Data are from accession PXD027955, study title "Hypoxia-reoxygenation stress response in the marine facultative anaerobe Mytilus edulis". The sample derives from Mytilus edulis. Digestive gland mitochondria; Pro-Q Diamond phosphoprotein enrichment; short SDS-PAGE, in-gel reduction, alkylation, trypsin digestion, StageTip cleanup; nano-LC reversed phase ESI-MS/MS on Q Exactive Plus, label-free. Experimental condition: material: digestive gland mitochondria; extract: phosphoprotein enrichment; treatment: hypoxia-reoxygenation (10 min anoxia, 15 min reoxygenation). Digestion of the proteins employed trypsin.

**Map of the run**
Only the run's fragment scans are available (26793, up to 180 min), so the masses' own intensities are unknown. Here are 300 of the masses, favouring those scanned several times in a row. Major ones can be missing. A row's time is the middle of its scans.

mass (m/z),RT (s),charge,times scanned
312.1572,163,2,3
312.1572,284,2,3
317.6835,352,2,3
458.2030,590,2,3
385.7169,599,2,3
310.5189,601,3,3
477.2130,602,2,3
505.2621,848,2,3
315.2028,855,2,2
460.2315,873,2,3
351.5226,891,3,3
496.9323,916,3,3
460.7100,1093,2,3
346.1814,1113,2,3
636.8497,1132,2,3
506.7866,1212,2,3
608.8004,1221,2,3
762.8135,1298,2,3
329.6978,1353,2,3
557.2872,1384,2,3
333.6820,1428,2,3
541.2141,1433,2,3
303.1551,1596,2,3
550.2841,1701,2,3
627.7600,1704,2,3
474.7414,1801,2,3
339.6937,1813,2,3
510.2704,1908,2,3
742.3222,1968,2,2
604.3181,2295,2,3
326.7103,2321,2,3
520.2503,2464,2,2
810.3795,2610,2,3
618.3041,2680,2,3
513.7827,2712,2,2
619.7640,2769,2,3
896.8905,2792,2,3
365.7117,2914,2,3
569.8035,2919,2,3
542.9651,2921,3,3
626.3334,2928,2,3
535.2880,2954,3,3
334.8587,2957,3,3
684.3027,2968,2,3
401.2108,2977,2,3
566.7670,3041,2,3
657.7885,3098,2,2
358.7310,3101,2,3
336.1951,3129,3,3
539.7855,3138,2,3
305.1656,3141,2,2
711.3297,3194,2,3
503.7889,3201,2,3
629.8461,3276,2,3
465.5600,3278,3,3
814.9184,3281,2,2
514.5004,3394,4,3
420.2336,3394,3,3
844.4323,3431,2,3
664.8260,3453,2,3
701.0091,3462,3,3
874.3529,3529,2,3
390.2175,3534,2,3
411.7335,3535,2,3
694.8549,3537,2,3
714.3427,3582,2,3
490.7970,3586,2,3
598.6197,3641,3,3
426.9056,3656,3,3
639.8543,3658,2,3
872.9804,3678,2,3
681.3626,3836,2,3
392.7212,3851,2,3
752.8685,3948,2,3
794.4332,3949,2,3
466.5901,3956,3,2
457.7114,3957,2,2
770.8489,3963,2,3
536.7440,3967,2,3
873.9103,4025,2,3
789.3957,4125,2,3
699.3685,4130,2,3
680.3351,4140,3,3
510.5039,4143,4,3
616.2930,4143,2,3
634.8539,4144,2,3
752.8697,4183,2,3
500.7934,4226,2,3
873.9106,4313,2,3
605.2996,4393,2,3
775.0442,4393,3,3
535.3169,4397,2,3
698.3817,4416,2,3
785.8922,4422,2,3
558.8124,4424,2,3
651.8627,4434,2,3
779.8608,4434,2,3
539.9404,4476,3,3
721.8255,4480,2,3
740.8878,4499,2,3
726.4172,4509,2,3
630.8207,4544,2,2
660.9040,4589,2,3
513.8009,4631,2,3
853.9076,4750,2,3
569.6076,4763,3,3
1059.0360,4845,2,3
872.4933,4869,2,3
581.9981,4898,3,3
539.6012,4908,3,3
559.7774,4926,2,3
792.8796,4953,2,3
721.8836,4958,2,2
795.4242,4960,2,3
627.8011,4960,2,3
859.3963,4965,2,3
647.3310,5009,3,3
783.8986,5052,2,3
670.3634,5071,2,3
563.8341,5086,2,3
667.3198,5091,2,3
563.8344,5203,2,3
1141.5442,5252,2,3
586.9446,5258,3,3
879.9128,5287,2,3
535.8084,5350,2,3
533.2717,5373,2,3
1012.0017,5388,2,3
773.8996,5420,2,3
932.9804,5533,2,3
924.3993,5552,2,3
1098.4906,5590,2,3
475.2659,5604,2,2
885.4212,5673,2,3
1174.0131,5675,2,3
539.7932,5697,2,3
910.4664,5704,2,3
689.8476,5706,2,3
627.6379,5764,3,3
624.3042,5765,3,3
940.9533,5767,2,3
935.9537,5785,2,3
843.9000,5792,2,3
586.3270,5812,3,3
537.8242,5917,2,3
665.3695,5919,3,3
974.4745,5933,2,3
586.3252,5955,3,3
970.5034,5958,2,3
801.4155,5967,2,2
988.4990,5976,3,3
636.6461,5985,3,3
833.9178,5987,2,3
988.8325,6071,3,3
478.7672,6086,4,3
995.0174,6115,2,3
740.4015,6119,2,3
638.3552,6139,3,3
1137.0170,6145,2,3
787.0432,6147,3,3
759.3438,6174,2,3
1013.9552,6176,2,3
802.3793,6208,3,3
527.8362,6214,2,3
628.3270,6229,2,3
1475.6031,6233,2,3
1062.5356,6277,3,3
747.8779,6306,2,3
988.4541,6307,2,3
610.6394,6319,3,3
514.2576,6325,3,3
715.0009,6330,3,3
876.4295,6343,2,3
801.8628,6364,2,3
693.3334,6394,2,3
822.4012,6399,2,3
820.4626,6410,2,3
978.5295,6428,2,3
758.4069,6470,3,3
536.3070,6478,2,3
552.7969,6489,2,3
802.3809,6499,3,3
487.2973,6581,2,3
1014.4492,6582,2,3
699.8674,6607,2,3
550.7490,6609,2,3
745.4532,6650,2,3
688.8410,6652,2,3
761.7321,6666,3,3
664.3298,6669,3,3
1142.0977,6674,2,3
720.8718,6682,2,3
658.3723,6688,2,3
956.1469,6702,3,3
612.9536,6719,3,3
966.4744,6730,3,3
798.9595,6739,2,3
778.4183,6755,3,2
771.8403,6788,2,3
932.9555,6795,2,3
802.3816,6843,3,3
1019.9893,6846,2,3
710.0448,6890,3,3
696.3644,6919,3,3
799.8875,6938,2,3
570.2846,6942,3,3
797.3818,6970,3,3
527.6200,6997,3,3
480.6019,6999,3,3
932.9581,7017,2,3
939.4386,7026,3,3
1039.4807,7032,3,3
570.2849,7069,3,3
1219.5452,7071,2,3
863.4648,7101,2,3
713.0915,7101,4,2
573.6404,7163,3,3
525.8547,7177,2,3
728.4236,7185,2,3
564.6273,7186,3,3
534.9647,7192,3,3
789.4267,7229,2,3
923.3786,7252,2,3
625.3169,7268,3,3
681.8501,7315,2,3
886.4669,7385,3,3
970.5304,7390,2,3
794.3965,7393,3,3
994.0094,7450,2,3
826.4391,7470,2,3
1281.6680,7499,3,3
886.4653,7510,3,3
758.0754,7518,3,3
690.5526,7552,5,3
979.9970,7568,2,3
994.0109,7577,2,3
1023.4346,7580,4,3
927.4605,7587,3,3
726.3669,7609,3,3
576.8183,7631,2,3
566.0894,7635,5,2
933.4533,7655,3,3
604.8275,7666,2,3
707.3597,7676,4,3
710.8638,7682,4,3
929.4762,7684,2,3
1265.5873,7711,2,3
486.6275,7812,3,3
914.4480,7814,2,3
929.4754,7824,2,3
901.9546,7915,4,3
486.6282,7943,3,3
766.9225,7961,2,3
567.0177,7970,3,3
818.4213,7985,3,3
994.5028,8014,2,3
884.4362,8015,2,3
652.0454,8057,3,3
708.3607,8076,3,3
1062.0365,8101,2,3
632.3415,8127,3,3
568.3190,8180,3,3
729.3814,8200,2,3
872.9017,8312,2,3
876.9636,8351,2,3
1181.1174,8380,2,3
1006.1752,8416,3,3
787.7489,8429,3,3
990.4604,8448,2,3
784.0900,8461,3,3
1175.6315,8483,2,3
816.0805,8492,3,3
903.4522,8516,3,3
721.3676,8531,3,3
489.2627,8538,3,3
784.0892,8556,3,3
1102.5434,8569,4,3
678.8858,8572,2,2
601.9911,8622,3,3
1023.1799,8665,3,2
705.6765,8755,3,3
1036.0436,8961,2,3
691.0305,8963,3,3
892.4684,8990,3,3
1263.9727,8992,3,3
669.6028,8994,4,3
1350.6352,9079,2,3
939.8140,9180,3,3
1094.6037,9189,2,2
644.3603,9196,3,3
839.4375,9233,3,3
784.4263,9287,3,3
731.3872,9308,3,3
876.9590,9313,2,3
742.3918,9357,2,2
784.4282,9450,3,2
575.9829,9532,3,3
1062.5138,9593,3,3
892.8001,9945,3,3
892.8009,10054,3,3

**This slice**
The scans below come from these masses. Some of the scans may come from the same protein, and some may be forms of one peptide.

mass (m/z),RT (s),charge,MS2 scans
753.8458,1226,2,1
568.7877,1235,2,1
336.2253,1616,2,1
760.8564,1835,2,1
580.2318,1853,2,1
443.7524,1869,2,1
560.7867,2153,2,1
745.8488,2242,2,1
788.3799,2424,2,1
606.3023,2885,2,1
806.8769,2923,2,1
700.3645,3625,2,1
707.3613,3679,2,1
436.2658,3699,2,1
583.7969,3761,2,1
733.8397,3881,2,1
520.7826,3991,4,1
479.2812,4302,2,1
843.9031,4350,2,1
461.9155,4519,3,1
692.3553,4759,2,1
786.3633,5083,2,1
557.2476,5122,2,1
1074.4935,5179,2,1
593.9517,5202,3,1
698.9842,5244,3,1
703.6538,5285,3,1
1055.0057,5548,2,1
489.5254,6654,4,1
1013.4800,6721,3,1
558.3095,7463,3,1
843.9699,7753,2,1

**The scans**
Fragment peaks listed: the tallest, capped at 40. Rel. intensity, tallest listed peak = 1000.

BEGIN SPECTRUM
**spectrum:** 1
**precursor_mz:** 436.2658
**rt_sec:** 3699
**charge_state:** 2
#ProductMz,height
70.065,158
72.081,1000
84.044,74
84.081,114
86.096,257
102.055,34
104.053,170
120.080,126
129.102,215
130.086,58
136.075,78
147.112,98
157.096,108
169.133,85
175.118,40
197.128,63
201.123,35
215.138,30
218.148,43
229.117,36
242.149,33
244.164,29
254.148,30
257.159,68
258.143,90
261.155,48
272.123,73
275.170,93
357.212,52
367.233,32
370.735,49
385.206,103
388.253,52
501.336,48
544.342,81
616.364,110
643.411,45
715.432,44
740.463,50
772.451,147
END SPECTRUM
Suggested sequence: VGVDLIQK
Probability correct: 0.99
Protein: Eukaryotic translation initiation factor 3 subunit F (MEDL_10729, A0A8S3QMD8)
Labelled peaks: 72.081 is V immonium, 84.044 is Q-NH3 immonium, 84.081 is K-NH3 immonium, 86.096 is L/I immonium, 129.102 is a2, 130.086 is y1-NH3, 147.112 is y1, 157.096 is b2, 201.123 is int DL-CO, 229.117 is int DL, 242.149 is int IQ, 257.159 is y2-H2O, 258.143 is y2-NH3, 272.123 is int GVD, 275.170 is y2, 385.206 is int GVDL, 388.253 is y3, 501.336 is y4, 616.364 is y5, 715.432 is y6, 772.451 is y7

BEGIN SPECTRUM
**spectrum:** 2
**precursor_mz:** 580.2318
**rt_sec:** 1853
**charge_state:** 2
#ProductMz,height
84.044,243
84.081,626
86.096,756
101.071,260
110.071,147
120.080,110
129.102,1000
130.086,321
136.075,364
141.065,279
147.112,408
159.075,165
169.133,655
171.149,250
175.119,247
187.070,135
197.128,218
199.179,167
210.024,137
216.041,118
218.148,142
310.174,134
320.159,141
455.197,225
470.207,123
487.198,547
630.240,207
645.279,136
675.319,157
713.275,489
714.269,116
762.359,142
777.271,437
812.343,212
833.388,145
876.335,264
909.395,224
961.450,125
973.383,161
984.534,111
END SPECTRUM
Suggested sequence: ADPVM(+15.99)C(+57.02)C(+57.02)YK
Probability correct: 0.99
Protein: Phosphatidylinositol transfer protein N-terminal domain-containing protein (MEDL_17288, A0A8S3R4W8)
Labelled peaks: 84.081 is K-NH3 immonium, 129.102 is y1-H2O, 130.086 is y1-NH3, 136.075 is Y immonium, 147.112 is y1, 159.075 is a2, 187.070 is b2, 310.174 is y2, 455.197 is y7-CH4SO^2, 470.207 is y3, 487.198 is y7^2, 630.240 is y4, 713.275 is y5-CH4SO, 777.271 is y5, 812.343 is y6-CH4SO, 876.335 is y6, 909.395 is y7-CH4SO, 973.383 is y7

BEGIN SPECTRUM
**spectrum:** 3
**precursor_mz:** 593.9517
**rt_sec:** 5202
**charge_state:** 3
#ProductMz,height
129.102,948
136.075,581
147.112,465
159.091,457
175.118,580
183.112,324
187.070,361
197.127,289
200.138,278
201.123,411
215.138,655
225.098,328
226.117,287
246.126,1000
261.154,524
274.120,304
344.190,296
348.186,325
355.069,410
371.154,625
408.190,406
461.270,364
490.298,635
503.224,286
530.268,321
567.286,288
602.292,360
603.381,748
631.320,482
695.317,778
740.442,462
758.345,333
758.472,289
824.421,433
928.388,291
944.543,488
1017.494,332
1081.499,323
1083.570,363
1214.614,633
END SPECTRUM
Suggested sequence: C(+57.02)IATGVPSADITWM(+15.99)NK
Probability correct: 0.99
Protein: NCAM (MEDL_9544, A0A8S3QLI7)
Labelled peaks: 129.102 is y1-H2O, 147.112 is y1, 159.091 is W immonium, 246.126 is a2, 261.154 is y2, 274.120 is b2, 344.190 is y3-CH4SO, 371.154 is int PSAD, 408.190 is y3, 503.224 is b5, 530.268 is y4-CH4SO, 602.292 is b6, 631.320 is y5-CH4SO, 695.317 is y5, 1017.494 is y9-CH4SO, 1081.499 is y9

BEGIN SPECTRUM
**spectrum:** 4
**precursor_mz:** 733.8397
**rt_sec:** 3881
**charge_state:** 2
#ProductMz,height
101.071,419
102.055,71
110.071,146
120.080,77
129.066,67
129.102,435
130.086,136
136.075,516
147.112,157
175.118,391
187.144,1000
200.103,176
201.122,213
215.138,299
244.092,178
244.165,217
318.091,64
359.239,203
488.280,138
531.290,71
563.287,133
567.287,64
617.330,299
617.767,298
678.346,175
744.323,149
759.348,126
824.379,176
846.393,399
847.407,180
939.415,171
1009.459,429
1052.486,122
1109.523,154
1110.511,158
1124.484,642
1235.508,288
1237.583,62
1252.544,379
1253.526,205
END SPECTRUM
Suggested sequence: TLQDYNDEEALR
Probability correct: 0.99
Protein: CCKAR (MEDL_13181, A0A8S3QZI1)
Labelled peaks: 101.071 is Q immonium, 102.055 is E immonium, 136.075 is Y immonium, 175.118 is y1, 187.144 is a2, 215.138 is b2, 244.092 is int QD, 359.239 is y3, 488.280 is y4, 617.330 is y5, 617.767 is y10-H2O^2, 846.393 is y7, 1009.459 is y8, 1124.484 is y9, 1235.508 is y10-NH3, 1252.544 is y10

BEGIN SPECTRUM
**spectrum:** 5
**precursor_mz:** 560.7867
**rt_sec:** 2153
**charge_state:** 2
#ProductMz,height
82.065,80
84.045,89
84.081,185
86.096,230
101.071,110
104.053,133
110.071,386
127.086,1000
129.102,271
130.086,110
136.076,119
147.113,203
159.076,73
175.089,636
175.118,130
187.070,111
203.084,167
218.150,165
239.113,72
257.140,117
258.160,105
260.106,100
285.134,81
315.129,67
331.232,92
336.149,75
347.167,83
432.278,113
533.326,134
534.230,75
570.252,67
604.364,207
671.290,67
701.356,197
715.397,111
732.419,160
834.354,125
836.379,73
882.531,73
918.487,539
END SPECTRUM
Suggested sequence: AMGEQATTLAK
Probability correct: 0.99
Protein: propionyl-CoA carboxylase (MEDL_16822, A0A8S3R5Q7)
Labelled peaks: 84.045 is E-H2O immonium, 84.081 is K-NH3 immonium, 86.096 is L/I immonium, 101.071 is Q immonium, 104.053 is M immonium, 129.102 is y1-H2O, 130.086 is y1-NH3, 147.113 is y1, 159.076 is int GE-CO, 175.089 is a2, 187.070 is int GE, 203.084 is b2, 218.150 is y2, 258.160 is y5-H2O^2, 260.106 is b3, 315.129 is int GEQ, 331.232 is y3, 432.278 is y4, 533.326 is y5, 604.364 is y6, 715.397 is y7-NH3, 732.419 is y7, 918.487 is y9

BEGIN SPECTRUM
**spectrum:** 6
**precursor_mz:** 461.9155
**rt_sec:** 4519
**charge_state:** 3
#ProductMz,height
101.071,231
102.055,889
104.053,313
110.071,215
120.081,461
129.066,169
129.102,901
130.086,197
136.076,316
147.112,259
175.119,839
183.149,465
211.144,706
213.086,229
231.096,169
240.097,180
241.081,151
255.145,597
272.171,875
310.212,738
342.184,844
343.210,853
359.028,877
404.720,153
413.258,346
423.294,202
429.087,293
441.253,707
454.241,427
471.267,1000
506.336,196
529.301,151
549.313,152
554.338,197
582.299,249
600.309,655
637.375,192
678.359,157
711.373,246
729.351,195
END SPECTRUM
Suggested sequence: MPLVITEEQAPR
Probability correct: 0.99
Protein: NCAM (MEDL_9544, A0A8S3QLI7)
Labelled peaks: 101.071 is Q immonium, 102.055 is E immonium, 104.053 is M immonium, 175.119 is y1, 183.149 is int PL-CO, 211.144 is int PL, 213.086 is int TE-H2O, 231.096 is int TE, 255.145 is y2-NH3, 272.171 is y2, 310.212 is int PLV, 342.184 is b3, 343.210 is y3, 413.258 is a4, 423.294 is int PLVI, 441.253 is b4, 454.241 is y4-NH3, 471.267 is y4, 554.338 is b5, 582.299 is y5-H2O, 600.309 is y5, 637.375 is b6-H2O, 729.351 is y6

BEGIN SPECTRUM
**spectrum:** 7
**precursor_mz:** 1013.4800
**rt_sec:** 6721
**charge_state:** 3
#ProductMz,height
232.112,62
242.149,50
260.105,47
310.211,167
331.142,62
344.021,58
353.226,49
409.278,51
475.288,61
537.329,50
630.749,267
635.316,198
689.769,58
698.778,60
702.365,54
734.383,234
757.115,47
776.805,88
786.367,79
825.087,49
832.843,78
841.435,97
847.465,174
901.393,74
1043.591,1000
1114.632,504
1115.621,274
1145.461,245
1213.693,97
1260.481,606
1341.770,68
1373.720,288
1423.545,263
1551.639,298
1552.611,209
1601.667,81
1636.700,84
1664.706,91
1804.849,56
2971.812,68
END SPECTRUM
Suggested sequence: unidentified

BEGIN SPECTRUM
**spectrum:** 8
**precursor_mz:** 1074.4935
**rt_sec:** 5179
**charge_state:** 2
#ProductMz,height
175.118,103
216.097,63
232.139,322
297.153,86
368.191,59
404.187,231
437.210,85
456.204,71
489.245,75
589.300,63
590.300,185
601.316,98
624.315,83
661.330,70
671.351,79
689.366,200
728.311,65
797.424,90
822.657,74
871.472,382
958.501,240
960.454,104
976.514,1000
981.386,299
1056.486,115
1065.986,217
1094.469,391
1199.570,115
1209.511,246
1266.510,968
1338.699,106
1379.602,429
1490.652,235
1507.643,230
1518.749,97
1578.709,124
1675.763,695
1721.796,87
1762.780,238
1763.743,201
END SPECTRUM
Suggested sequence: QSGISPAQIGDIC(+57.02)C(+57.02)GTVGDGR
Probability correct: 0.99
Protein: ACAA1 (MEDL_8492, A0A8S3Q8A2)
Labelled peaks: 175.118 is y1, 216.097 is b2, 232.139 is y2, 297.153 is int PAQ, 368.191 is b4-H2O, 404.187 is y4, 456.204 is b5-NH3, 661.330 is y7, 981.386 is y9, 1065.986 is precursor-NH3^2, 1094.469 is y10, 1209.511 is y11, 1266.510 is y12, 1379.602 is y13, 1490.652 is y14-NH3, 1507.643 is y14, 1578.709 is y15, 1675.763 is y16, 1762.780 is y17

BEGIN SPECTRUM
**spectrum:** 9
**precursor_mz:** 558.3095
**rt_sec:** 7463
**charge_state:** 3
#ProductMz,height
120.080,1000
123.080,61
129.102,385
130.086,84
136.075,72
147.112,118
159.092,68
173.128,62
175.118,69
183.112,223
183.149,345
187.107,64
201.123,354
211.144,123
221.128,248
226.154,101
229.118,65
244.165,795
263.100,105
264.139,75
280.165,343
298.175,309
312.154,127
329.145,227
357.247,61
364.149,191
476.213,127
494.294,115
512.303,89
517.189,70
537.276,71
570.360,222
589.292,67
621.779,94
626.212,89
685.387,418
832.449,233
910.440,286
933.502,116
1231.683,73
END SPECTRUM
Suggested sequence: EVTPISITFDVNIPK
Probability correct: 0.99
Protein: NCAM (MEDL_9544, A0A8S3QLI7)
Labelled peaks: 120.080 is F immonium, 129.102 is y1-H2O, 130.086 is y1-NH3, 147.112 is y1, 183.149 is int PI-CO, 201.123 is a2, 211.144 is int PI, 226.154 is y2-H2O, 229.118 is b2, 244.165 is y2, 263.100 is int FD, 280.165 is int VTP-H2O, 298.175 is int VTP, 312.154 is b3-H2O, 329.145 is int DVN, 357.247 is y3, 364.149 is int TFD, 476.213 is int FDVN, 512.303 is int PISIT, 570.360 is y5, 685.387 is y6, 832.449 is y7, 933.502 is y8

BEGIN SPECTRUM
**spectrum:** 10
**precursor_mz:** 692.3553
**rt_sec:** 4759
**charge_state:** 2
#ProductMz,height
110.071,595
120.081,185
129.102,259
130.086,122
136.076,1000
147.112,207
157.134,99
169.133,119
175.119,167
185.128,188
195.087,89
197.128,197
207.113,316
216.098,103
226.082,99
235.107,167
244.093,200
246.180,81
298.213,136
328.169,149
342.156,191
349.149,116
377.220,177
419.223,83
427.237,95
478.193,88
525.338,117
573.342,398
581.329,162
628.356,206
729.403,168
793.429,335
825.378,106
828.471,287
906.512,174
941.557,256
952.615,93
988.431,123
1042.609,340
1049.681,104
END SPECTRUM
Suggested sequence: YANEIGYPVMVK
Probability correct: 0.99
Protein: propionyl-CoA carboxylase (MEDL_16822, A0A8S3R5Q7)
Labelled peaks: 129.102 is y1-H2O, 130.086 is y1-NH3, 136.076 is Y immonium, 147.112 is y1, 207.113 is a2, 235.107 is b2, 246.180 is y2, 328.169 is int PVM, 349.149 is b3, 377.220 is y3, 427.237 is int PVMV, 478.193 is b4, 573.342 is y5, 793.429 is y7, 906.512 is y8

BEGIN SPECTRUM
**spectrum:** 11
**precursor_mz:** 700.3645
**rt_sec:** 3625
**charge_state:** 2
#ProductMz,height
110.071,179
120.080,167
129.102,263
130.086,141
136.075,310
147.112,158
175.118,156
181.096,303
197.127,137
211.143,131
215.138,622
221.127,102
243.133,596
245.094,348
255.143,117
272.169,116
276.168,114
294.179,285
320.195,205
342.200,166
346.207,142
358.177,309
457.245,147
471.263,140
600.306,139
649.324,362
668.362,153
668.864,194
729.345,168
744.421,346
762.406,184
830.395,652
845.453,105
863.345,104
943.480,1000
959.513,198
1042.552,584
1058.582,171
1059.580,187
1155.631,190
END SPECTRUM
Relative to scan 6, this peptide measures about 15.99 Da heavier. Recurring here: that scan's y1, y2, y4, y5 and y6. Shifted by that mass: scan 6's b3 to 358.177, b4 to 457.245.
Suggested sequence: M(+15.99)PLVITEEQAPR
Probability correct: 0.99
Protein: NCAM (MEDL_9544, A0A8S3QLI7)
Labelled peaks: 175.118 is y1, 181.096 is b2-CH4SO, 197.127 is int IT-H2O, 211.143 is int PL, 215.138 is int IT, 245.094 is b2, 255.143 is y2-NH3, 272.169 is y2, 294.179 is b3-CH4SO, 358.177 is b3, 457.245 is b4, 471.263 is y4, 600.306 is y5, 668.362 is precursor-CH4SO^2, 668.864 is precursor-CH4SO^2 isotope, 729.345 is y6, 830.395 is y7, 943.480 is y8, 1042.552 is y9, 1155.631 is y10

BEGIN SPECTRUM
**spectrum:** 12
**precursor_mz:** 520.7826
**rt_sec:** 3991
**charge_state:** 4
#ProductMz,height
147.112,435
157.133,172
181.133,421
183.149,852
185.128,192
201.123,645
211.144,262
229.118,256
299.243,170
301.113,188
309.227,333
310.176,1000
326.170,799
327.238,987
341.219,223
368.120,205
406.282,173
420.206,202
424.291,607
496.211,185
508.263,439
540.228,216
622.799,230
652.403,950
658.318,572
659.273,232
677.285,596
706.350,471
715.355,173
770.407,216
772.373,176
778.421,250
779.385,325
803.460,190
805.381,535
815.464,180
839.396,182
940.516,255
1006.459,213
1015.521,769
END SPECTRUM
Suggested sequence: KVVPIDIANDPIKHDDYK
Probability correct: 0.99
Protein: Phosphatidylinositol transfer protein N-terminal domain-containing protein (MEDL_17288, A0A8S3R4W8)
Labelled peaks: 147.112 is y1, 157.133 is int IA-CO, 185.128 is int IA, 201.123 is int ID-CO, 211.144 is b2-NH3, 229.118 is int ID, 299.243 is a3, 301.113 is int AND, 309.227 is b3-H2O, 310.176 is y2, 326.170 is int PID, 327.238 is b3, 368.120 is int HDD, 406.282 is b4-H2O, 424.291 is b4, 496.211 is int KHDD, 508.263 is y8^2, 540.228 is y4, 622.799 is y10^2, 652.403 is b6, 658.318 is y11^2, 659.273 is y5-H2O, 677.285 is y5, 706.350 is y12-NH3^2, 772.373 is y13^2, 805.381 is y6, 1015.521 is y8

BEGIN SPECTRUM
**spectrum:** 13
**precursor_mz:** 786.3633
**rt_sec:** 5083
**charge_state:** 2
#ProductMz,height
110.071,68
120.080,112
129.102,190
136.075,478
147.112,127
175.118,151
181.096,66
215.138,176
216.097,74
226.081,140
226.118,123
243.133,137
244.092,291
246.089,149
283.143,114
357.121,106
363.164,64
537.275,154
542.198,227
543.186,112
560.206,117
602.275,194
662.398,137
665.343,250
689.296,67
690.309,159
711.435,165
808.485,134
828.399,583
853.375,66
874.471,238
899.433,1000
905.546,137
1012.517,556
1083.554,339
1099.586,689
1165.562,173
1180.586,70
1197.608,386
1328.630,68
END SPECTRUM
Suggested sequence: ENMNALAYQFQSR
Probability correct: 0.99
Protein: Uncharacterized protein (MEDL_67570, A0A8S3VQ87)
Labelled peaks: 120.080 is F immonium, 136.075 is Y immonium, 175.118 is y1, 216.097 is a2, 226.081 is b2-H2O, 244.092 is b2, 246.089 is int NM, 357.121 is b3-H2O, 363.164 is int AYQ, 537.275 is y4, 542.198 is b5-H2O, 543.186 is b5-NH3, 560.206 is b5, 828.399 is y6, 899.433 is y7, 1012.517 is y8, 1083.554 is y9, 1197.608 is y10, 1328.630 is y11

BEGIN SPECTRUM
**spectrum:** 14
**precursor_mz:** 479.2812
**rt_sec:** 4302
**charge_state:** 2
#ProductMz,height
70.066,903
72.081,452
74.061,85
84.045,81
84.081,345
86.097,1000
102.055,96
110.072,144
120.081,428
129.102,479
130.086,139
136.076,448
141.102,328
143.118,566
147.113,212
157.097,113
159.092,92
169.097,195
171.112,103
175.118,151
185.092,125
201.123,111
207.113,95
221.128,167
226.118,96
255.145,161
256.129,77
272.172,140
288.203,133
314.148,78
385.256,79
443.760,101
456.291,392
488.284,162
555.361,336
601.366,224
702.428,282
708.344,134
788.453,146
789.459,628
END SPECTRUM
Suggested sequence: APSFVALPR
Probability correct: 0.99
Protein: Uncharacterized protein (MEDL_67570, A0A8S3VQ87)
Labelled peaks: 70.066 is P immonium, 72.081 is V immonium, 86.097 is L/I immonium, 120.081 is F immonium, 141.102 is a2, 143.118 is int VA-CO, 157.097 is int PS-CO, 169.097 is b2, 171.112 is int VA, 175.118 is y1, 185.092 is int PS, 255.145 is y2-NH3, 256.129 is b3, 272.172 is y2, 385.256 is y3, 443.760 is y8^2, 456.291 is y4, 555.361 is y5, 702.428 is y6, 789.459 is y7

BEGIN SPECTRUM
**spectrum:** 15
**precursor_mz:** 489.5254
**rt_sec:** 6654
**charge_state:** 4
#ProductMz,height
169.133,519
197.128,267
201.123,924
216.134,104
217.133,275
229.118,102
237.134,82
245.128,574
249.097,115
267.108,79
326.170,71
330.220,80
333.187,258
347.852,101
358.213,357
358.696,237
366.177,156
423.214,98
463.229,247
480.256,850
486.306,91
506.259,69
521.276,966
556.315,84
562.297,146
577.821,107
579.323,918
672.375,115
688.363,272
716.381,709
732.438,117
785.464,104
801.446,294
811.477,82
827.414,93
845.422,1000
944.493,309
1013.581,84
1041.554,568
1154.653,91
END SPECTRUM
Suggested sequence: DLSKPFILPVEHVFSAR
Probability correct: 0.99
Protein: protein-synthesizing GTPase (MEDL_13751, A0A8S3R1R2)
Labelled peaks: 169.133 is int PV-CO, 197.128 is int PV, 201.123 is a2, 216.134 is int SK, 217.133 is int PF-CO, 229.118 is b2, 237.134 is int HV, 245.128 is int PF, 249.097 is int EH-H2O, 267.108 is int EH, 326.170 is int PVE, 333.187 is y3, 347.852 is y9^3, 358.213 is int PFI, 358.696 is y6^2, 366.177 is int VEH, 423.214 is y7^2, 463.229 is y4-NH3, 480.256 is y4, 486.306 is int KPFI, 521.276 is y9^2, 562.297 is y5-NH3, 577.821 is y10^2, 579.323 is y5, 688.363 is b6, 716.381 is y6, 801.446 is b7, 827.414 is y7-H2O, 845.422 is y7, 944.493 is y8, 1041.554 is y9

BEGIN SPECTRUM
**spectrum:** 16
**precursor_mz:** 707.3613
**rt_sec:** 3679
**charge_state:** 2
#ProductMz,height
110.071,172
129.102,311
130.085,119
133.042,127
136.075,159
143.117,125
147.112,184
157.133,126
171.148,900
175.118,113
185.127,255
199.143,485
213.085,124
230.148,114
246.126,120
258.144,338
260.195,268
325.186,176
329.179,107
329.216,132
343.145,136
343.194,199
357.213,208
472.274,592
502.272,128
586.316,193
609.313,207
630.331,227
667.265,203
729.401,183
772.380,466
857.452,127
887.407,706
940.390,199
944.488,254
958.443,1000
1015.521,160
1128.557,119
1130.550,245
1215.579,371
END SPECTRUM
Suggested sequence: VVSGIAN(+0.98)GENPDLK
Probability correct: 0.99
Protein: NCAM (MEDL_9544, A0A8S3QLI7)
Labelled peaks: 129.102 is y1-H2O, 130.085 is y1-NH3, 147.112 is y1, 157.133 is int IA-CO, 171.148 is a2, 185.127 is int IA, 199.143 is b2, 213.085 is int PD, 258.144 is int SGI, 260.195 is y2, 325.186 is b4-H2O, 329.179 is int SGIA, 343.194 is b4, 357.213 is y3-H2O, 472.274 is y4, 586.316 is y5, 772.380 is y7, 887.407 is y8, 958.443 is y9, 1128.557 is y11, 1215.579 is y12

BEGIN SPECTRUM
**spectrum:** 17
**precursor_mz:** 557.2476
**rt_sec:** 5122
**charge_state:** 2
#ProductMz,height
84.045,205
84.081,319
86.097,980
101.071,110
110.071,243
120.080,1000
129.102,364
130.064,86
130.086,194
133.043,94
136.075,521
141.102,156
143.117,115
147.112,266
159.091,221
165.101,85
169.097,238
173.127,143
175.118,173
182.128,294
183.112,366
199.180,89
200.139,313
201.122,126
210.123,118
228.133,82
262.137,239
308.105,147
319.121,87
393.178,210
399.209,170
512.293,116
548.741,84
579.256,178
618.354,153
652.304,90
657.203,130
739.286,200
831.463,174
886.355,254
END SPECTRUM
Suggested sequence: QVFC(+57.02)WMDK
Probability correct: 0.99
Protein: Phosphatidylinositol transfer protein N-terminal domain-containing protein (MEDL_17288, A0A8S3R4W8)
Labelled peaks: 84.045 is Q-NH3 immonium, 84.081 is K-NH3 immonium, 101.071 is a1, 120.080 is F immonium, 129.102 is y1-H2O, 130.086 is y1-NH3, 133.043 is C(cam) immonium, 147.112 is y1, 159.091 is W immonium, 200.139 is a2, 210.123 is b2-H2O, 228.133 is b2, 262.137 is y2, 393.178 is y3, 579.256 is y4, 739.286 is y5, 886.355 is y6

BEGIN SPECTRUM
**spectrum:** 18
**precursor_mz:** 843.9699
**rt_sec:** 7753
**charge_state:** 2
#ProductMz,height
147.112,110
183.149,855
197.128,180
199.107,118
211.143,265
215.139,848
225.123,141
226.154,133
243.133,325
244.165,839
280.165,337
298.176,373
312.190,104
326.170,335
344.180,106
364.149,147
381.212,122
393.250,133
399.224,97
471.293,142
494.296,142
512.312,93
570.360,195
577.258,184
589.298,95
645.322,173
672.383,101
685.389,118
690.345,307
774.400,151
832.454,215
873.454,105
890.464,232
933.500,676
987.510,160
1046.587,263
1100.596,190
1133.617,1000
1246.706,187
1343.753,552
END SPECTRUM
Compared with scan 9, the neutral mass is about 14.02 Da heavier. The peaks in common include that scan's y1, y2, y5, y6, y7 and y8. Moved by the same mass: that scan's b2 to 243.133.
Suggested sequence: E(+14.02)VTPISITFDVNIPK
Probability correct: 0.90
Protein: NCAM (MEDL_9544, A0A8S3QLI7)
Labelled peaks: 147.112 is y1, 183.149 is int PI-CO, 199.107 is int TP, 211.143 is int PI, 215.139 is a2, 225.123 is b2-H2O, 226.154 is y2-H2O, 243.133 is b2, 244.165 is y2, 280.165 is int VTP-H2O, 298.176 is int VTP, 312.190 is int TPI, 326.170 is b3-H2O, 344.180 is b3, 364.149 is int TFD, 399.224 is int TPIS, 471.293 is y4, 570.360 is y5, 672.383 is y12^2, 685.389 is y6, 832.454 is y7, 933.500 is y8, 1046.587 is y9, 1133.617 is y10, 1246.706 is y11, 1343.753 is y12

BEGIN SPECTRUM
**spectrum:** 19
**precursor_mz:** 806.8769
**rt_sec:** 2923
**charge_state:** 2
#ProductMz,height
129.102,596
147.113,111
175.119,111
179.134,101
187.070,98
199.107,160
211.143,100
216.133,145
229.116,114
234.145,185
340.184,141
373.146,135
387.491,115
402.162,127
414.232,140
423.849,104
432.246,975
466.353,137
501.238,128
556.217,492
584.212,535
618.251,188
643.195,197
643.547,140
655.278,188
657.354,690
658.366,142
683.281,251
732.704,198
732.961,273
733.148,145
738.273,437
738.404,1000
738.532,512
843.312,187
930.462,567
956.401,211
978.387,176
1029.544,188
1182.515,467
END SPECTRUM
Suggested sequence: MADEHVC(+57.02)IGPAPTSK
Probability correct: 0.99
Protein: propionyl-CoA carboxylase (MEDL_16822, A0A8S3R5Q7)
Labelled peaks: 129.102 is y1-H2O, 147.113 is y1, 216.133 is y2-H2O, 234.145 is y2, 414.232 is y4-H2O, 432.246 is y4, 556.217 is a5, 584.212 is b5, 657.354 is y7, 683.281 is b6, 843.312 is b7, 930.462 is y9, 956.401 is b8, 1029.544 is y10

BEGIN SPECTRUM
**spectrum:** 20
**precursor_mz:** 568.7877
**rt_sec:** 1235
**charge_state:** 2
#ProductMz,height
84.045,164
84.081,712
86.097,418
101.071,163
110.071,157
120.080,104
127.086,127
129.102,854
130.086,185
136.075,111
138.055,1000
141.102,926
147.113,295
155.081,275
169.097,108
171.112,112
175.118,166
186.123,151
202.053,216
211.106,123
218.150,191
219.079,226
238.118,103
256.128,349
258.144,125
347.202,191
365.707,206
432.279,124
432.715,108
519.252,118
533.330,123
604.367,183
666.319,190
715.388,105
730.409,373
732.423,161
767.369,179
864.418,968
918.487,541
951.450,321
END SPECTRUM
Compared with scan 5, the neutral mass is about 16.00 Da heavier. Shared peaks include scan 5's y1, y2, y4, y5, y6, y7 and y9. Shifted by that mass: scan 5's b2 to 219.079.
Suggested sequence: AM(+15.99)GEQATTLAK
Probability correct: 0.90
Protein: propionyl-CoA carboxylase (MEDL_16822, A0A8S3R5Q7)
Labelled peaks: 84.045 is E-H2O immonium, 84.081 is K-NH3 immonium, 86.097 is L/I immonium, 101.071 is Q immonium, 129.102 is y1-H2O, 130.086 is y1-NH3, 147.113 is y1, 155.081 is b2-CH4SO, 218.150 is y2, 219.079 is b2, 432.279 is y4, 533.330 is y5, 604.367 is y6, 732.423 is y7, 918.487 is y9

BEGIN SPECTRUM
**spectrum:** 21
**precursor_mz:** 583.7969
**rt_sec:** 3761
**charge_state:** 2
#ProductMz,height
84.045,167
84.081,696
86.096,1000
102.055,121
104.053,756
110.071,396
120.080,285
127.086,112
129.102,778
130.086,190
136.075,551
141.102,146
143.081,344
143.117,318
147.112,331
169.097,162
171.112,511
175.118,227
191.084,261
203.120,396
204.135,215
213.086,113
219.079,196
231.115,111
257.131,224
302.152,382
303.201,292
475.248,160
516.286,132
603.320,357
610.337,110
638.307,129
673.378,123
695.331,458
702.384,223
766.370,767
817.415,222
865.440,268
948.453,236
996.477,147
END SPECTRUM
Suggested sequence: VAMVAGYGDVGK
Probability correct: 0.99
Protein: Adenosylhomocysteinase (MEDL_3102, A0A8S3PV29)
Labelled peaks: 84.081 is K-NH3 immonium, 104.053 is M immonium, 129.102 is y1-H2O, 130.086 is y1-NH3, 136.075 is Y immonium, 143.117 is a2, 147.112 is y1, 171.112 is b2, 203.120 is int MV-CO, 204.135 is y2, 231.115 is int MV, 302.152 is b3, 303.201 is y3, 475.248 is y5, 638.307 is y6, 695.331 is y7, 766.370 is y8, 865.440 is y9, 996.477 is y10

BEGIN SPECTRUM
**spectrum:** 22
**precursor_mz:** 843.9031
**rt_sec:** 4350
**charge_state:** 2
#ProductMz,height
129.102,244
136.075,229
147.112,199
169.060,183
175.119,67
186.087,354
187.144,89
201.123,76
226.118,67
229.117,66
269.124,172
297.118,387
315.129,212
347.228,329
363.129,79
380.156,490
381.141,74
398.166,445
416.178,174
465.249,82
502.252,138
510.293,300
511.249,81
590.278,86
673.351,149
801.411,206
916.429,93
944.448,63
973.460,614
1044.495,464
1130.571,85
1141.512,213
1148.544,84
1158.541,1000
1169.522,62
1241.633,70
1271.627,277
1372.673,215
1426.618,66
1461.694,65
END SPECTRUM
Suggested sequence: EGQTINAGDQYYSLK
Probability correct: 0.99
Protein: NCAM (MEDL_9544, A0A8S3QLI7)
Labelled peaks: 129.102 is y1-H2O, 136.075 is Y immonium, 147.112 is y1, 169.060 is b2-H2O, 186.087 is int GQ, 201.123 is int SL, 297.118 is b3-H2O, 315.129 is b3, 347.228 is y3, 398.166 is b4-H2O, 416.178 is b4, 510.293 is y4, 511.249 is b5-H2O, 673.351 is y5, 801.411 is y6, 916.429 is y7, 973.460 is y8, 1044.495 is y9, 1141.512 is y10-NH3, 1158.541 is y10, 1271.627 is y11, 1372.673 is y12

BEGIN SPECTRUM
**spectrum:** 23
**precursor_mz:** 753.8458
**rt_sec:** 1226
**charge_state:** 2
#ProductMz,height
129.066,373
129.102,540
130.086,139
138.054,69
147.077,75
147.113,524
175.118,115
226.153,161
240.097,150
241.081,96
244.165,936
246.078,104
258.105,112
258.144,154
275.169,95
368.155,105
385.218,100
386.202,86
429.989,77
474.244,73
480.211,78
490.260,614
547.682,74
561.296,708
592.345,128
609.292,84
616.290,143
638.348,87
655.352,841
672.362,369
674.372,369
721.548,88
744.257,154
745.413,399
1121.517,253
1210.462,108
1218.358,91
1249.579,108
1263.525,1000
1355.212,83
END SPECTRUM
Suggested sequence: EQQDNM(+15.99)ALASQQK
Probability correct: 0.99
Protein: ACAA1 (MEDL_8492, A0A8S3Q8A2)
Labelled peaks: 129.102 is y1-H2O, 130.086 is y1-NH3, 147.113 is y1, 240.097 is b2-H2O, 241.081 is b2-NH3, 258.105 is b2, 258.144 is y2-NH3, 275.169 is y2, 368.155 is b3-H2O, 385.218 is y3-H2O, 386.202 is y3-NH3, 490.260 is y4, 561.296 is y5, 616.290 is y11-H2O^2, 674.372 is y6, 744.257 is b6-H2O, 745.413 is y7, 1121.517 is y10, 1249.579 is y11

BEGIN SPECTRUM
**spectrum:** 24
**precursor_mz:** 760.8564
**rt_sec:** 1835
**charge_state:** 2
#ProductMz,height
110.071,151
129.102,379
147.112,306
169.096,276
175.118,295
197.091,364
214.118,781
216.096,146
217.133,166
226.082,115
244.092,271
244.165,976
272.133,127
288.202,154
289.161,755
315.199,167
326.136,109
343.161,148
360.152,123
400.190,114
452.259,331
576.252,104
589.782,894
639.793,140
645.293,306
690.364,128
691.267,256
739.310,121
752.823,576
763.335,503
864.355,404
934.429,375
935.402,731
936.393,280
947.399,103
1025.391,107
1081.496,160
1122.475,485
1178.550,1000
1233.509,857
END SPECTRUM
Suggested sequence: VNEPFDETHHAPK
Probability correct: 0.99
Protein: Phosphatidylinositol transfer protein N-terminal domain-containing protein (MEDL_17288, A0A8S3R4W8)
Labelled peaks: 110.071 is H immonium, 129.102 is y1-H2O, 147.112 is y1, 169.096 is int AP, 197.091 is b2-NH3, 214.118 is b2, 216.096 is int NE-CO, 226.082 is int NE-H2O, 244.092 is int NE, 244.165 is y2, 315.199 is y3, 326.136 is b3-NH3, 343.161 is b3, 360.152 is int PFD, 452.259 is y4, 589.782 is y10^2, 645.293 is y11-H2O^2, 690.364 is y6, 934.429 is y8, 1081.496 is y9, 1178.550 is y10

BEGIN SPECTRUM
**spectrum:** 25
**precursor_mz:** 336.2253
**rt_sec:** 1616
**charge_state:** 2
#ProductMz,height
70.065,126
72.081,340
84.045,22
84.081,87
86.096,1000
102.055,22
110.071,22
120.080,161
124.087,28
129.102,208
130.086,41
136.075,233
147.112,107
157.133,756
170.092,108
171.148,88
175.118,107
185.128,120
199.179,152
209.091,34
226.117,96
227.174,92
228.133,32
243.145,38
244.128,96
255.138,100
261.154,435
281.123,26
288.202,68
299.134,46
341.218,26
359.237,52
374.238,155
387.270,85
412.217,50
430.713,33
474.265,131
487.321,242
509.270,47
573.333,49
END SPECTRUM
Suggested sequence: unidentified

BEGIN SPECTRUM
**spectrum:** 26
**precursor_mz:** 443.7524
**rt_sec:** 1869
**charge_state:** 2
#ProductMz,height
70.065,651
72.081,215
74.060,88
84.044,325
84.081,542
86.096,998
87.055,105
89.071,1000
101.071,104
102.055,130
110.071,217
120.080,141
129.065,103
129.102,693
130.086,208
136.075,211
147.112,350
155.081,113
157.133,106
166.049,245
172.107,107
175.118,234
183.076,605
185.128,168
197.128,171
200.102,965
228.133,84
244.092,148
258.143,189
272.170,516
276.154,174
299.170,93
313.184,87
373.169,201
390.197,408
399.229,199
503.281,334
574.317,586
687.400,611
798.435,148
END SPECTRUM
Suggested sequence: AQLALNEK
Probability correct: 0.99
Protein: Eukaryotic translation initiation factor 3 subunit F (MEDL_10729, A0A8S3QMD8)
Labelled peaks: 84.044 is E-H2O immonium, 84.081 is K-NH3 immonium, 86.096 is L/I immonium, 87.055 is N immonium, 101.071 is Q immonium, 102.055 is E immonium, 129.102 is y1-H2O, 130.086 is y1-NH3, 147.112 is y1, 157.133 is int LA-CO, 172.107 is a2, 183.076 is b2-NH3, 185.128 is int LA, 200.102 is b2, 228.133 is int LN, 244.092 is int NE, 258.143 is y2-H2O, 276.154 is y2, 299.170 is int ALN, 313.184 is b3, 373.169 is y3-NH3, 390.197 is y3, 399.229 is y7-H2O^2, 503.281 is y4, 574.317 is y5, 687.400 is y6, 798.435 is y7-NH3

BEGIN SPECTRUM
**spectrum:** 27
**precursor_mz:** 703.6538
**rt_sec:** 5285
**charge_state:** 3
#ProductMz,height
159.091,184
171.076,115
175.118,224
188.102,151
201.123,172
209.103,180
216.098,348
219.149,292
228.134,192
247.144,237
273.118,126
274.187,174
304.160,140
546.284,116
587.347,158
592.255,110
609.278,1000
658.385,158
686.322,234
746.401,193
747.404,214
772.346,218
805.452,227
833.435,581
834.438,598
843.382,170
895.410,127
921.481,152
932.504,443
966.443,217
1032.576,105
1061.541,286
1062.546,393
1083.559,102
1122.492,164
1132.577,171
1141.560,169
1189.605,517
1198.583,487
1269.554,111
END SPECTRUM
Suggested sequence: GSLEIHEEAWNAYPYC(+71.04)R
Probability correct: 0.40
Also possible: other (confidence 0.60)
Protein: Phosphatidylinositol transfer protein N-terminal domain-containing protein (MEDL_17288, A0A8S3R4W8), if the peptide is right
Labelled peaks: 159.091 is W immonium, 175.118 is y1, 592.255 is y4-NH3, 609.278 is y4, 772.346 is y5, 843.382 is y6, 895.410 is b8, 966.443 is b9

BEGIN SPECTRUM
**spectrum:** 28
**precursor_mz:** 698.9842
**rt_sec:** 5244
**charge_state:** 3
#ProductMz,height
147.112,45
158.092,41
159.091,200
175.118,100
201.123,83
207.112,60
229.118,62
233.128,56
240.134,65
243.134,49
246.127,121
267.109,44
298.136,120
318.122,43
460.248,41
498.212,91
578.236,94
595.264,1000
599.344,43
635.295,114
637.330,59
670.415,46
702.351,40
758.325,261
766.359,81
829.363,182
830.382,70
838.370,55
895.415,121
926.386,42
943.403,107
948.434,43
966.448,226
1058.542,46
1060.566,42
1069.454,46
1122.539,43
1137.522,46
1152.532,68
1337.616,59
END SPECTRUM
Suggested sequence: GSLEIHEEAWNAYPYC(+57.02)R
Probability correct: 0.99
Protein: Phosphatidylinositol transfer protein N-terminal domain-containing protein (MEDL_17288, A0A8S3R4W8)
Labelled peaks: 158.092 is y1-NH3, 159.091 is W immonium, 175.118 is y1, 201.123 is int SL, 240.134 is b3-H2O, 243.134 is int LE, 267.109 is int HE, 298.136 is y4^2, 318.122 is y2-NH3, 498.212 is y3, 578.236 is y4-NH3, 595.264 is y4, 637.330 is b6, 758.325 is y5, 829.363 is y6, 895.415 is b8, 926.386 is y7-NH3, 943.403 is y7, 948.434 is b9-H2O, 966.448 is b9, 1152.532 is b10, 1337.616 is b12

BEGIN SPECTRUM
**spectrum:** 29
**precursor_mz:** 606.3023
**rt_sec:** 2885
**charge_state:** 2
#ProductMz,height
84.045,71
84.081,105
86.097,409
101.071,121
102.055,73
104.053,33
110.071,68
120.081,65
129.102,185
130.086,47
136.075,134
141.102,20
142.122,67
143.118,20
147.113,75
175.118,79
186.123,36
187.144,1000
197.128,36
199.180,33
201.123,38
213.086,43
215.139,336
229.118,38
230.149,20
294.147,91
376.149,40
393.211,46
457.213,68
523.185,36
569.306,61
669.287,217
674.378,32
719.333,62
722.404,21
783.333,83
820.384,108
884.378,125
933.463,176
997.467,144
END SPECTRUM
Suggested sequence: TIITNPDYM(+15.99)K
Probability correct: 0.99
Protein: Phosphatidylinositol transfer protein N-terminal domain-containing protein (MEDL_17288, A0A8S3R4W8)
Labelled peaks: 84.081 is K-NH3 immonium, 86.097 is L/I immonium, 104.053 is M immonium, 129.102 is y1-H2O, 130.086 is y1-NH3, 136.075 is Y immonium, 147.113 is y1, 187.144 is a2, 197.128 is b2-H2O, 213.086 is int PD, 215.139 is b2, 230.149 is y2-CH4SO, 294.147 is y2, 376.149 is int PDY, 393.211 is y3-CH4SO, 457.213 is y3, 523.185 is int PDYM(+15.99), 669.287 is y5, 719.333 is y6-CH4SO, 783.333 is y6, 820.384 is y7-CH4SO, 884.378 is y7, 933.463 is y8-CH4SO, 997.467 is y8

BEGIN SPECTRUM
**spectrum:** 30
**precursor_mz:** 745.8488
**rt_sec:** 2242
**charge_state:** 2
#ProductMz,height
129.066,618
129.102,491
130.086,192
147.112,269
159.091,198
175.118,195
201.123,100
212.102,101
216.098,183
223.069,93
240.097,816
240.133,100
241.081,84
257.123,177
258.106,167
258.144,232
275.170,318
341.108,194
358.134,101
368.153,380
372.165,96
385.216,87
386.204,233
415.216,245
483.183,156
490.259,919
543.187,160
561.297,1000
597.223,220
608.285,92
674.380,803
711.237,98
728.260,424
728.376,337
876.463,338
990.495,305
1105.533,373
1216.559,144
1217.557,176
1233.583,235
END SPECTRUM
Against scan 23, the neutral mass is about 15.99 Da lighter. Shared peaks include that scan's b2, y1, y2, y4, y5 and y6. Moved by the same mass: scan 23's y10 to 1105.533, y11 to 1233.583.
Suggested sequence: EQQDNMALASQQK
Probability correct: 0.99
Protein: ACAA1 (MEDL_8492, A0A8S3Q8A2)
Labelled peaks: 129.102 is y1-H2O, 130.086 is y1-NH3, 147.112 is y1, 216.098 is int SQ, 240.097 is b2-H2O, 241.081 is b2-NH3, 257.123 is int QQ, 258.106 is b2, 258.144 is y2-NH3, 275.170 is y2, 358.134 is int QDN, 368.153 is b3-H2O, 385.216 is y3-H2O, 386.204 is y3-NH3, 483.183 is b4-H2O, 490.259 is y4, 561.297 is y5, 597.223 is b5-H2O, 608.285 is y11-H2O^2, 674.380 is y6, 728.260 is b6-H2O, 876.463 is y8, 990.495 is y9, 1105.533 is y10, 1216.559 is y11-NH3, 1217.557 is y11-NH3 isotope, 1233.583 is y11

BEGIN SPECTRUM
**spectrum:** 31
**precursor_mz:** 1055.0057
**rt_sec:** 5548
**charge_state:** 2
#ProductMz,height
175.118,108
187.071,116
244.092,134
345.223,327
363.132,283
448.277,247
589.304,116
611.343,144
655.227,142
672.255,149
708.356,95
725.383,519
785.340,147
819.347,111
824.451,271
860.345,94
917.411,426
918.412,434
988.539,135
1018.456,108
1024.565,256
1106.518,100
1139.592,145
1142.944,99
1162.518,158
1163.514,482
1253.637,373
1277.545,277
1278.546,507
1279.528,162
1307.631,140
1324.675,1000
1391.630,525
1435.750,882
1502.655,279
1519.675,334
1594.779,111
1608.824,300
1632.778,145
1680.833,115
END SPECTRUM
Suggested sequence: ADQDAGNIANDSLVNYTTVK
Probability correct: 0.99
Protein: Iron-sulfur clusters transporter ABCB7, mitochondrial (MEDL_13604, A0A8S3R156)
Labelled peaks: 187.071 is b2, 244.092 is int DAG, 448.277 is y4, 611.343 is y5, 655.227 is b7-NH3, 672.255 is b7, 708.356 is y6-NH3, 725.383 is y6, 785.340 is b8, 824.451 is y7, 1024.565 is y9, 1139.592 is y10, 1253.637 is y11, 1324.675 is y12, 1608.824 is y15

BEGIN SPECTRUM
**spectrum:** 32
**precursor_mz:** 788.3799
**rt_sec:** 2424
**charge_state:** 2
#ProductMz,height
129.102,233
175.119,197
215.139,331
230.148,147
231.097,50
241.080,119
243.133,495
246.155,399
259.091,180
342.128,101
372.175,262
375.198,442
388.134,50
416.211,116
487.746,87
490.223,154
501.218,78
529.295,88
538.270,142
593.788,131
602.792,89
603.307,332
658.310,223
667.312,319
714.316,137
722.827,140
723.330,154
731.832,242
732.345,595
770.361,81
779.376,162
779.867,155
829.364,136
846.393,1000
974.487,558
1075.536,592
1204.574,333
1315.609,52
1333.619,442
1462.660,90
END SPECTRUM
Suggested sequence: IEEETKNELDEAR
Probability correct: 0.99
Protein: Phosphatidylinositol transfer protein N-terminal domain-containing protein (MEDL_17288, A0A8S3R4W8)
Labelled peaks: 175.119 is y1, 215.139 is a2, 230.148 is int TK, 231.097 is int ET, 241.080 is int EE-H2O, 243.133 is b2, 246.155 is y2, 259.091 is int EE, 372.175 is b3, 375.198 is y3, 388.134 is int EEE, 487.746 is y8^2, 490.223 is y4, 501.218 is b4, 538.270 is y9^2, 593.788 is y10-H2O^2, 602.792 is y10^2, 603.307 is y5, 658.310 is y11-H2O^2, 667.312 is y11^2, 722.827 is y12-H2O^2, 723.330 is y12-H2O^2 isotope, 731.832 is y12^2, 732.345 is y6, 779.376 is precursor-H2O^2, 779.867 is precursor-NH3^2, 829.364 is y7-NH3, 846.393 is y7, 974.487 is y8, 1075.536 is y9, 1204.574 is y10, 1315.609 is y11-H2O, 1333.619 is y11, 1462.660 is y12

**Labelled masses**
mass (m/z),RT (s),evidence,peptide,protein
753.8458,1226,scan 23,EQQDNM(+15.99)ALASQQK,ACAA1 (A0A8S3Q8A2)
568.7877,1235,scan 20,AM(+15.99)GEQATTLAK,propionyl-CoA carboxylase (A0A8S3R5Q7)
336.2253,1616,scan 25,unknown,-
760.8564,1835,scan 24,VNEPFDETHHAPK,Phosphatidylinositol transfer protein N-terminal domain-containing protein (A0A8S3R4W8)
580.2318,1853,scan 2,ADPVM(+15.99)C(+57.02)C(+57.02)YK,Phosphatidylinositol transfer protein N-terminal domain-containing protein (A0A8S3R4W8)
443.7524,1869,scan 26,AQLALNEK,Eukaryotic translation initiation factor 3 subunit F (A0A8S3QMD8)
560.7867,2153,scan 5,AMGEQATTLAK,propionyl-CoA carboxylase (A0A8S3R5Q7)
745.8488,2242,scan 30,EQQDNMALASQQK,ACAA1 (A0A8S3Q8A2)
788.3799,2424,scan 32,IEEETKNELDEAR,Phosphatidylinositol transfer protein N-terminal domain-containing protein (A0A8S3R4W8)
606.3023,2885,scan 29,TIITNPDYM(+15.99)K,Phosphatidylinositol transfer protein N-terminal domain-containing protein (A0A8S3R4W8)
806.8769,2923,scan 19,MADEHVC(+57.02)IGPAPTSK,propionyl-CoA carboxylase (A0A8S3R5Q7)
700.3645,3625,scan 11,M(+15.99)PLVITEEQAPR,NCAM (A0A8S3QLI7)
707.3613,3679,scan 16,VVSGIAN(+0.98)GENPDLK,NCAM (A0A8S3QLI7)
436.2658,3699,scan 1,VGVDLIQK,Eukaryotic translation initiation factor 3 subunit F (A0A8S3QMD8)
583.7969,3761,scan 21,VAMVAGYGDVGK,Adenosylhomocysteinase (A0A8S3PV29)
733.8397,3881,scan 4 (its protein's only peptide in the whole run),TLQDYNDEEALR,CCKAR (A0A8S3QZI1) (rests on one peptide)
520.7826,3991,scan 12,KVVPIDIANDPIKHDDYK,Phosphatidylinositol transfer protein N-terminal domain-containing protein (A0A8S3R4W8)
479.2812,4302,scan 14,APSFVALPR,Uncharacterized protein (A0A8S3VQ87)
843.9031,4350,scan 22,EGQTINAGDQYYSLK,NCAM (A0A8S3QLI7)
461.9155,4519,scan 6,MPLVITEEQAPR,NCAM (A0A8S3QLI7)
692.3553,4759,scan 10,YANEIGYPVMVK,propionyl-CoA carboxylase (A0A8S3R5Q7)
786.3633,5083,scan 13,ENMNALAYQFQSR,Uncharacterized protein (A0A8S3VQ87)
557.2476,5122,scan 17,QVFC(+57.02)WMDK,Phosphatidylinositol transfer protein N-terminal domain-containing protein (A0A8S3R4W8)
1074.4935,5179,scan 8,QSGISPAQIGDIC(+57.02)C(+57.02)GTVGDGR,ACAA1 (A0A8S3Q8A2)
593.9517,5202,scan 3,C(+57.02)IATGVPSADITWM(+15.99)NK,NCAM (A0A8S3QLI7)
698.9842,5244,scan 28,GSLEIHEEAWNAYPYC(+57.02)R,Phosphatidylinositol transfer protein N-terminal domain-containing protein (A0A8S3R4W8)
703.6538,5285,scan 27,GSLEIHEEAWNAYPYC(+71.04)R (only a guess),"Phosphatidylinositol transfer protein N-terminal domain-containing protein (A0A8S3R4W8), if the peptide is right"
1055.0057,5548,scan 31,ADQDAGNIANDSLVNYTTVK,"Iron-sulfur clusters transporter ABCB7, mitochondrial (A0A8S3R156)"
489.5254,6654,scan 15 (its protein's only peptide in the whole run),DLSKPFILPVEHVFSAR,protein-synthesizing GTPase (A0A8S3R1R2) (rests on one peptide)
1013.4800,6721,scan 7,unknown,-
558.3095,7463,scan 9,EVTPISITFDVNIPK,NCAM (A0A8S3QLI7)
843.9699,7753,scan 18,E(+14.02)VTPISITFDVNIPK,NCAM (A0A8S3QLI7)

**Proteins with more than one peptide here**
- Scans 1 and 26: 2 peptides of Eukaryotic translation initiation factor 3 subunit F (MEDL_10729, A0A8S3QMD8). These scans cover residues 162-169 and 261-268 of its 272 residues.
- Scans 2, 12, 17, 24, 28, 29 and 32: 7 peptides of Phosphatidylinositol transfer protein N-terminal domain-containing protein (MEDL_17288, A0A8S3R4W8). These scans cover residues 48-60, 97-123, 156-173, 199-207, 240-247 and 259-271 of its 286 residues. Scan 27 may belong here too.
- Scans 3, 6, 9, 11, 16, 18 and 22: 5 peptides of NCAM (MEDL_9544, A0A8S3QLI7). These scans cover residues 37-50, 111-122, 423-453 and 513-527 of its 566 residues.
- Scans 5, 10, 19 and 20: 3 peptides of propionyl-CoA carboxylase (MEDL_16822, A0A8S3R5Q7). These scans cover residues 58-72, 161-172 and 268-278 of its 617 residues.
- Scans 8, 23 and 30: 2 peptides of ACAA1 (MEDL_8492, A0A8S3Q8A2). These scans cover residues 74-94 and 196-208 of its 422 residues.
- Scans 13 and 14: 2 peptides of Uncharacterized protein (MEDL_67570, A0A8S3VQ87). These scans cover residues 351-363 and 592-600 of its 610 residues.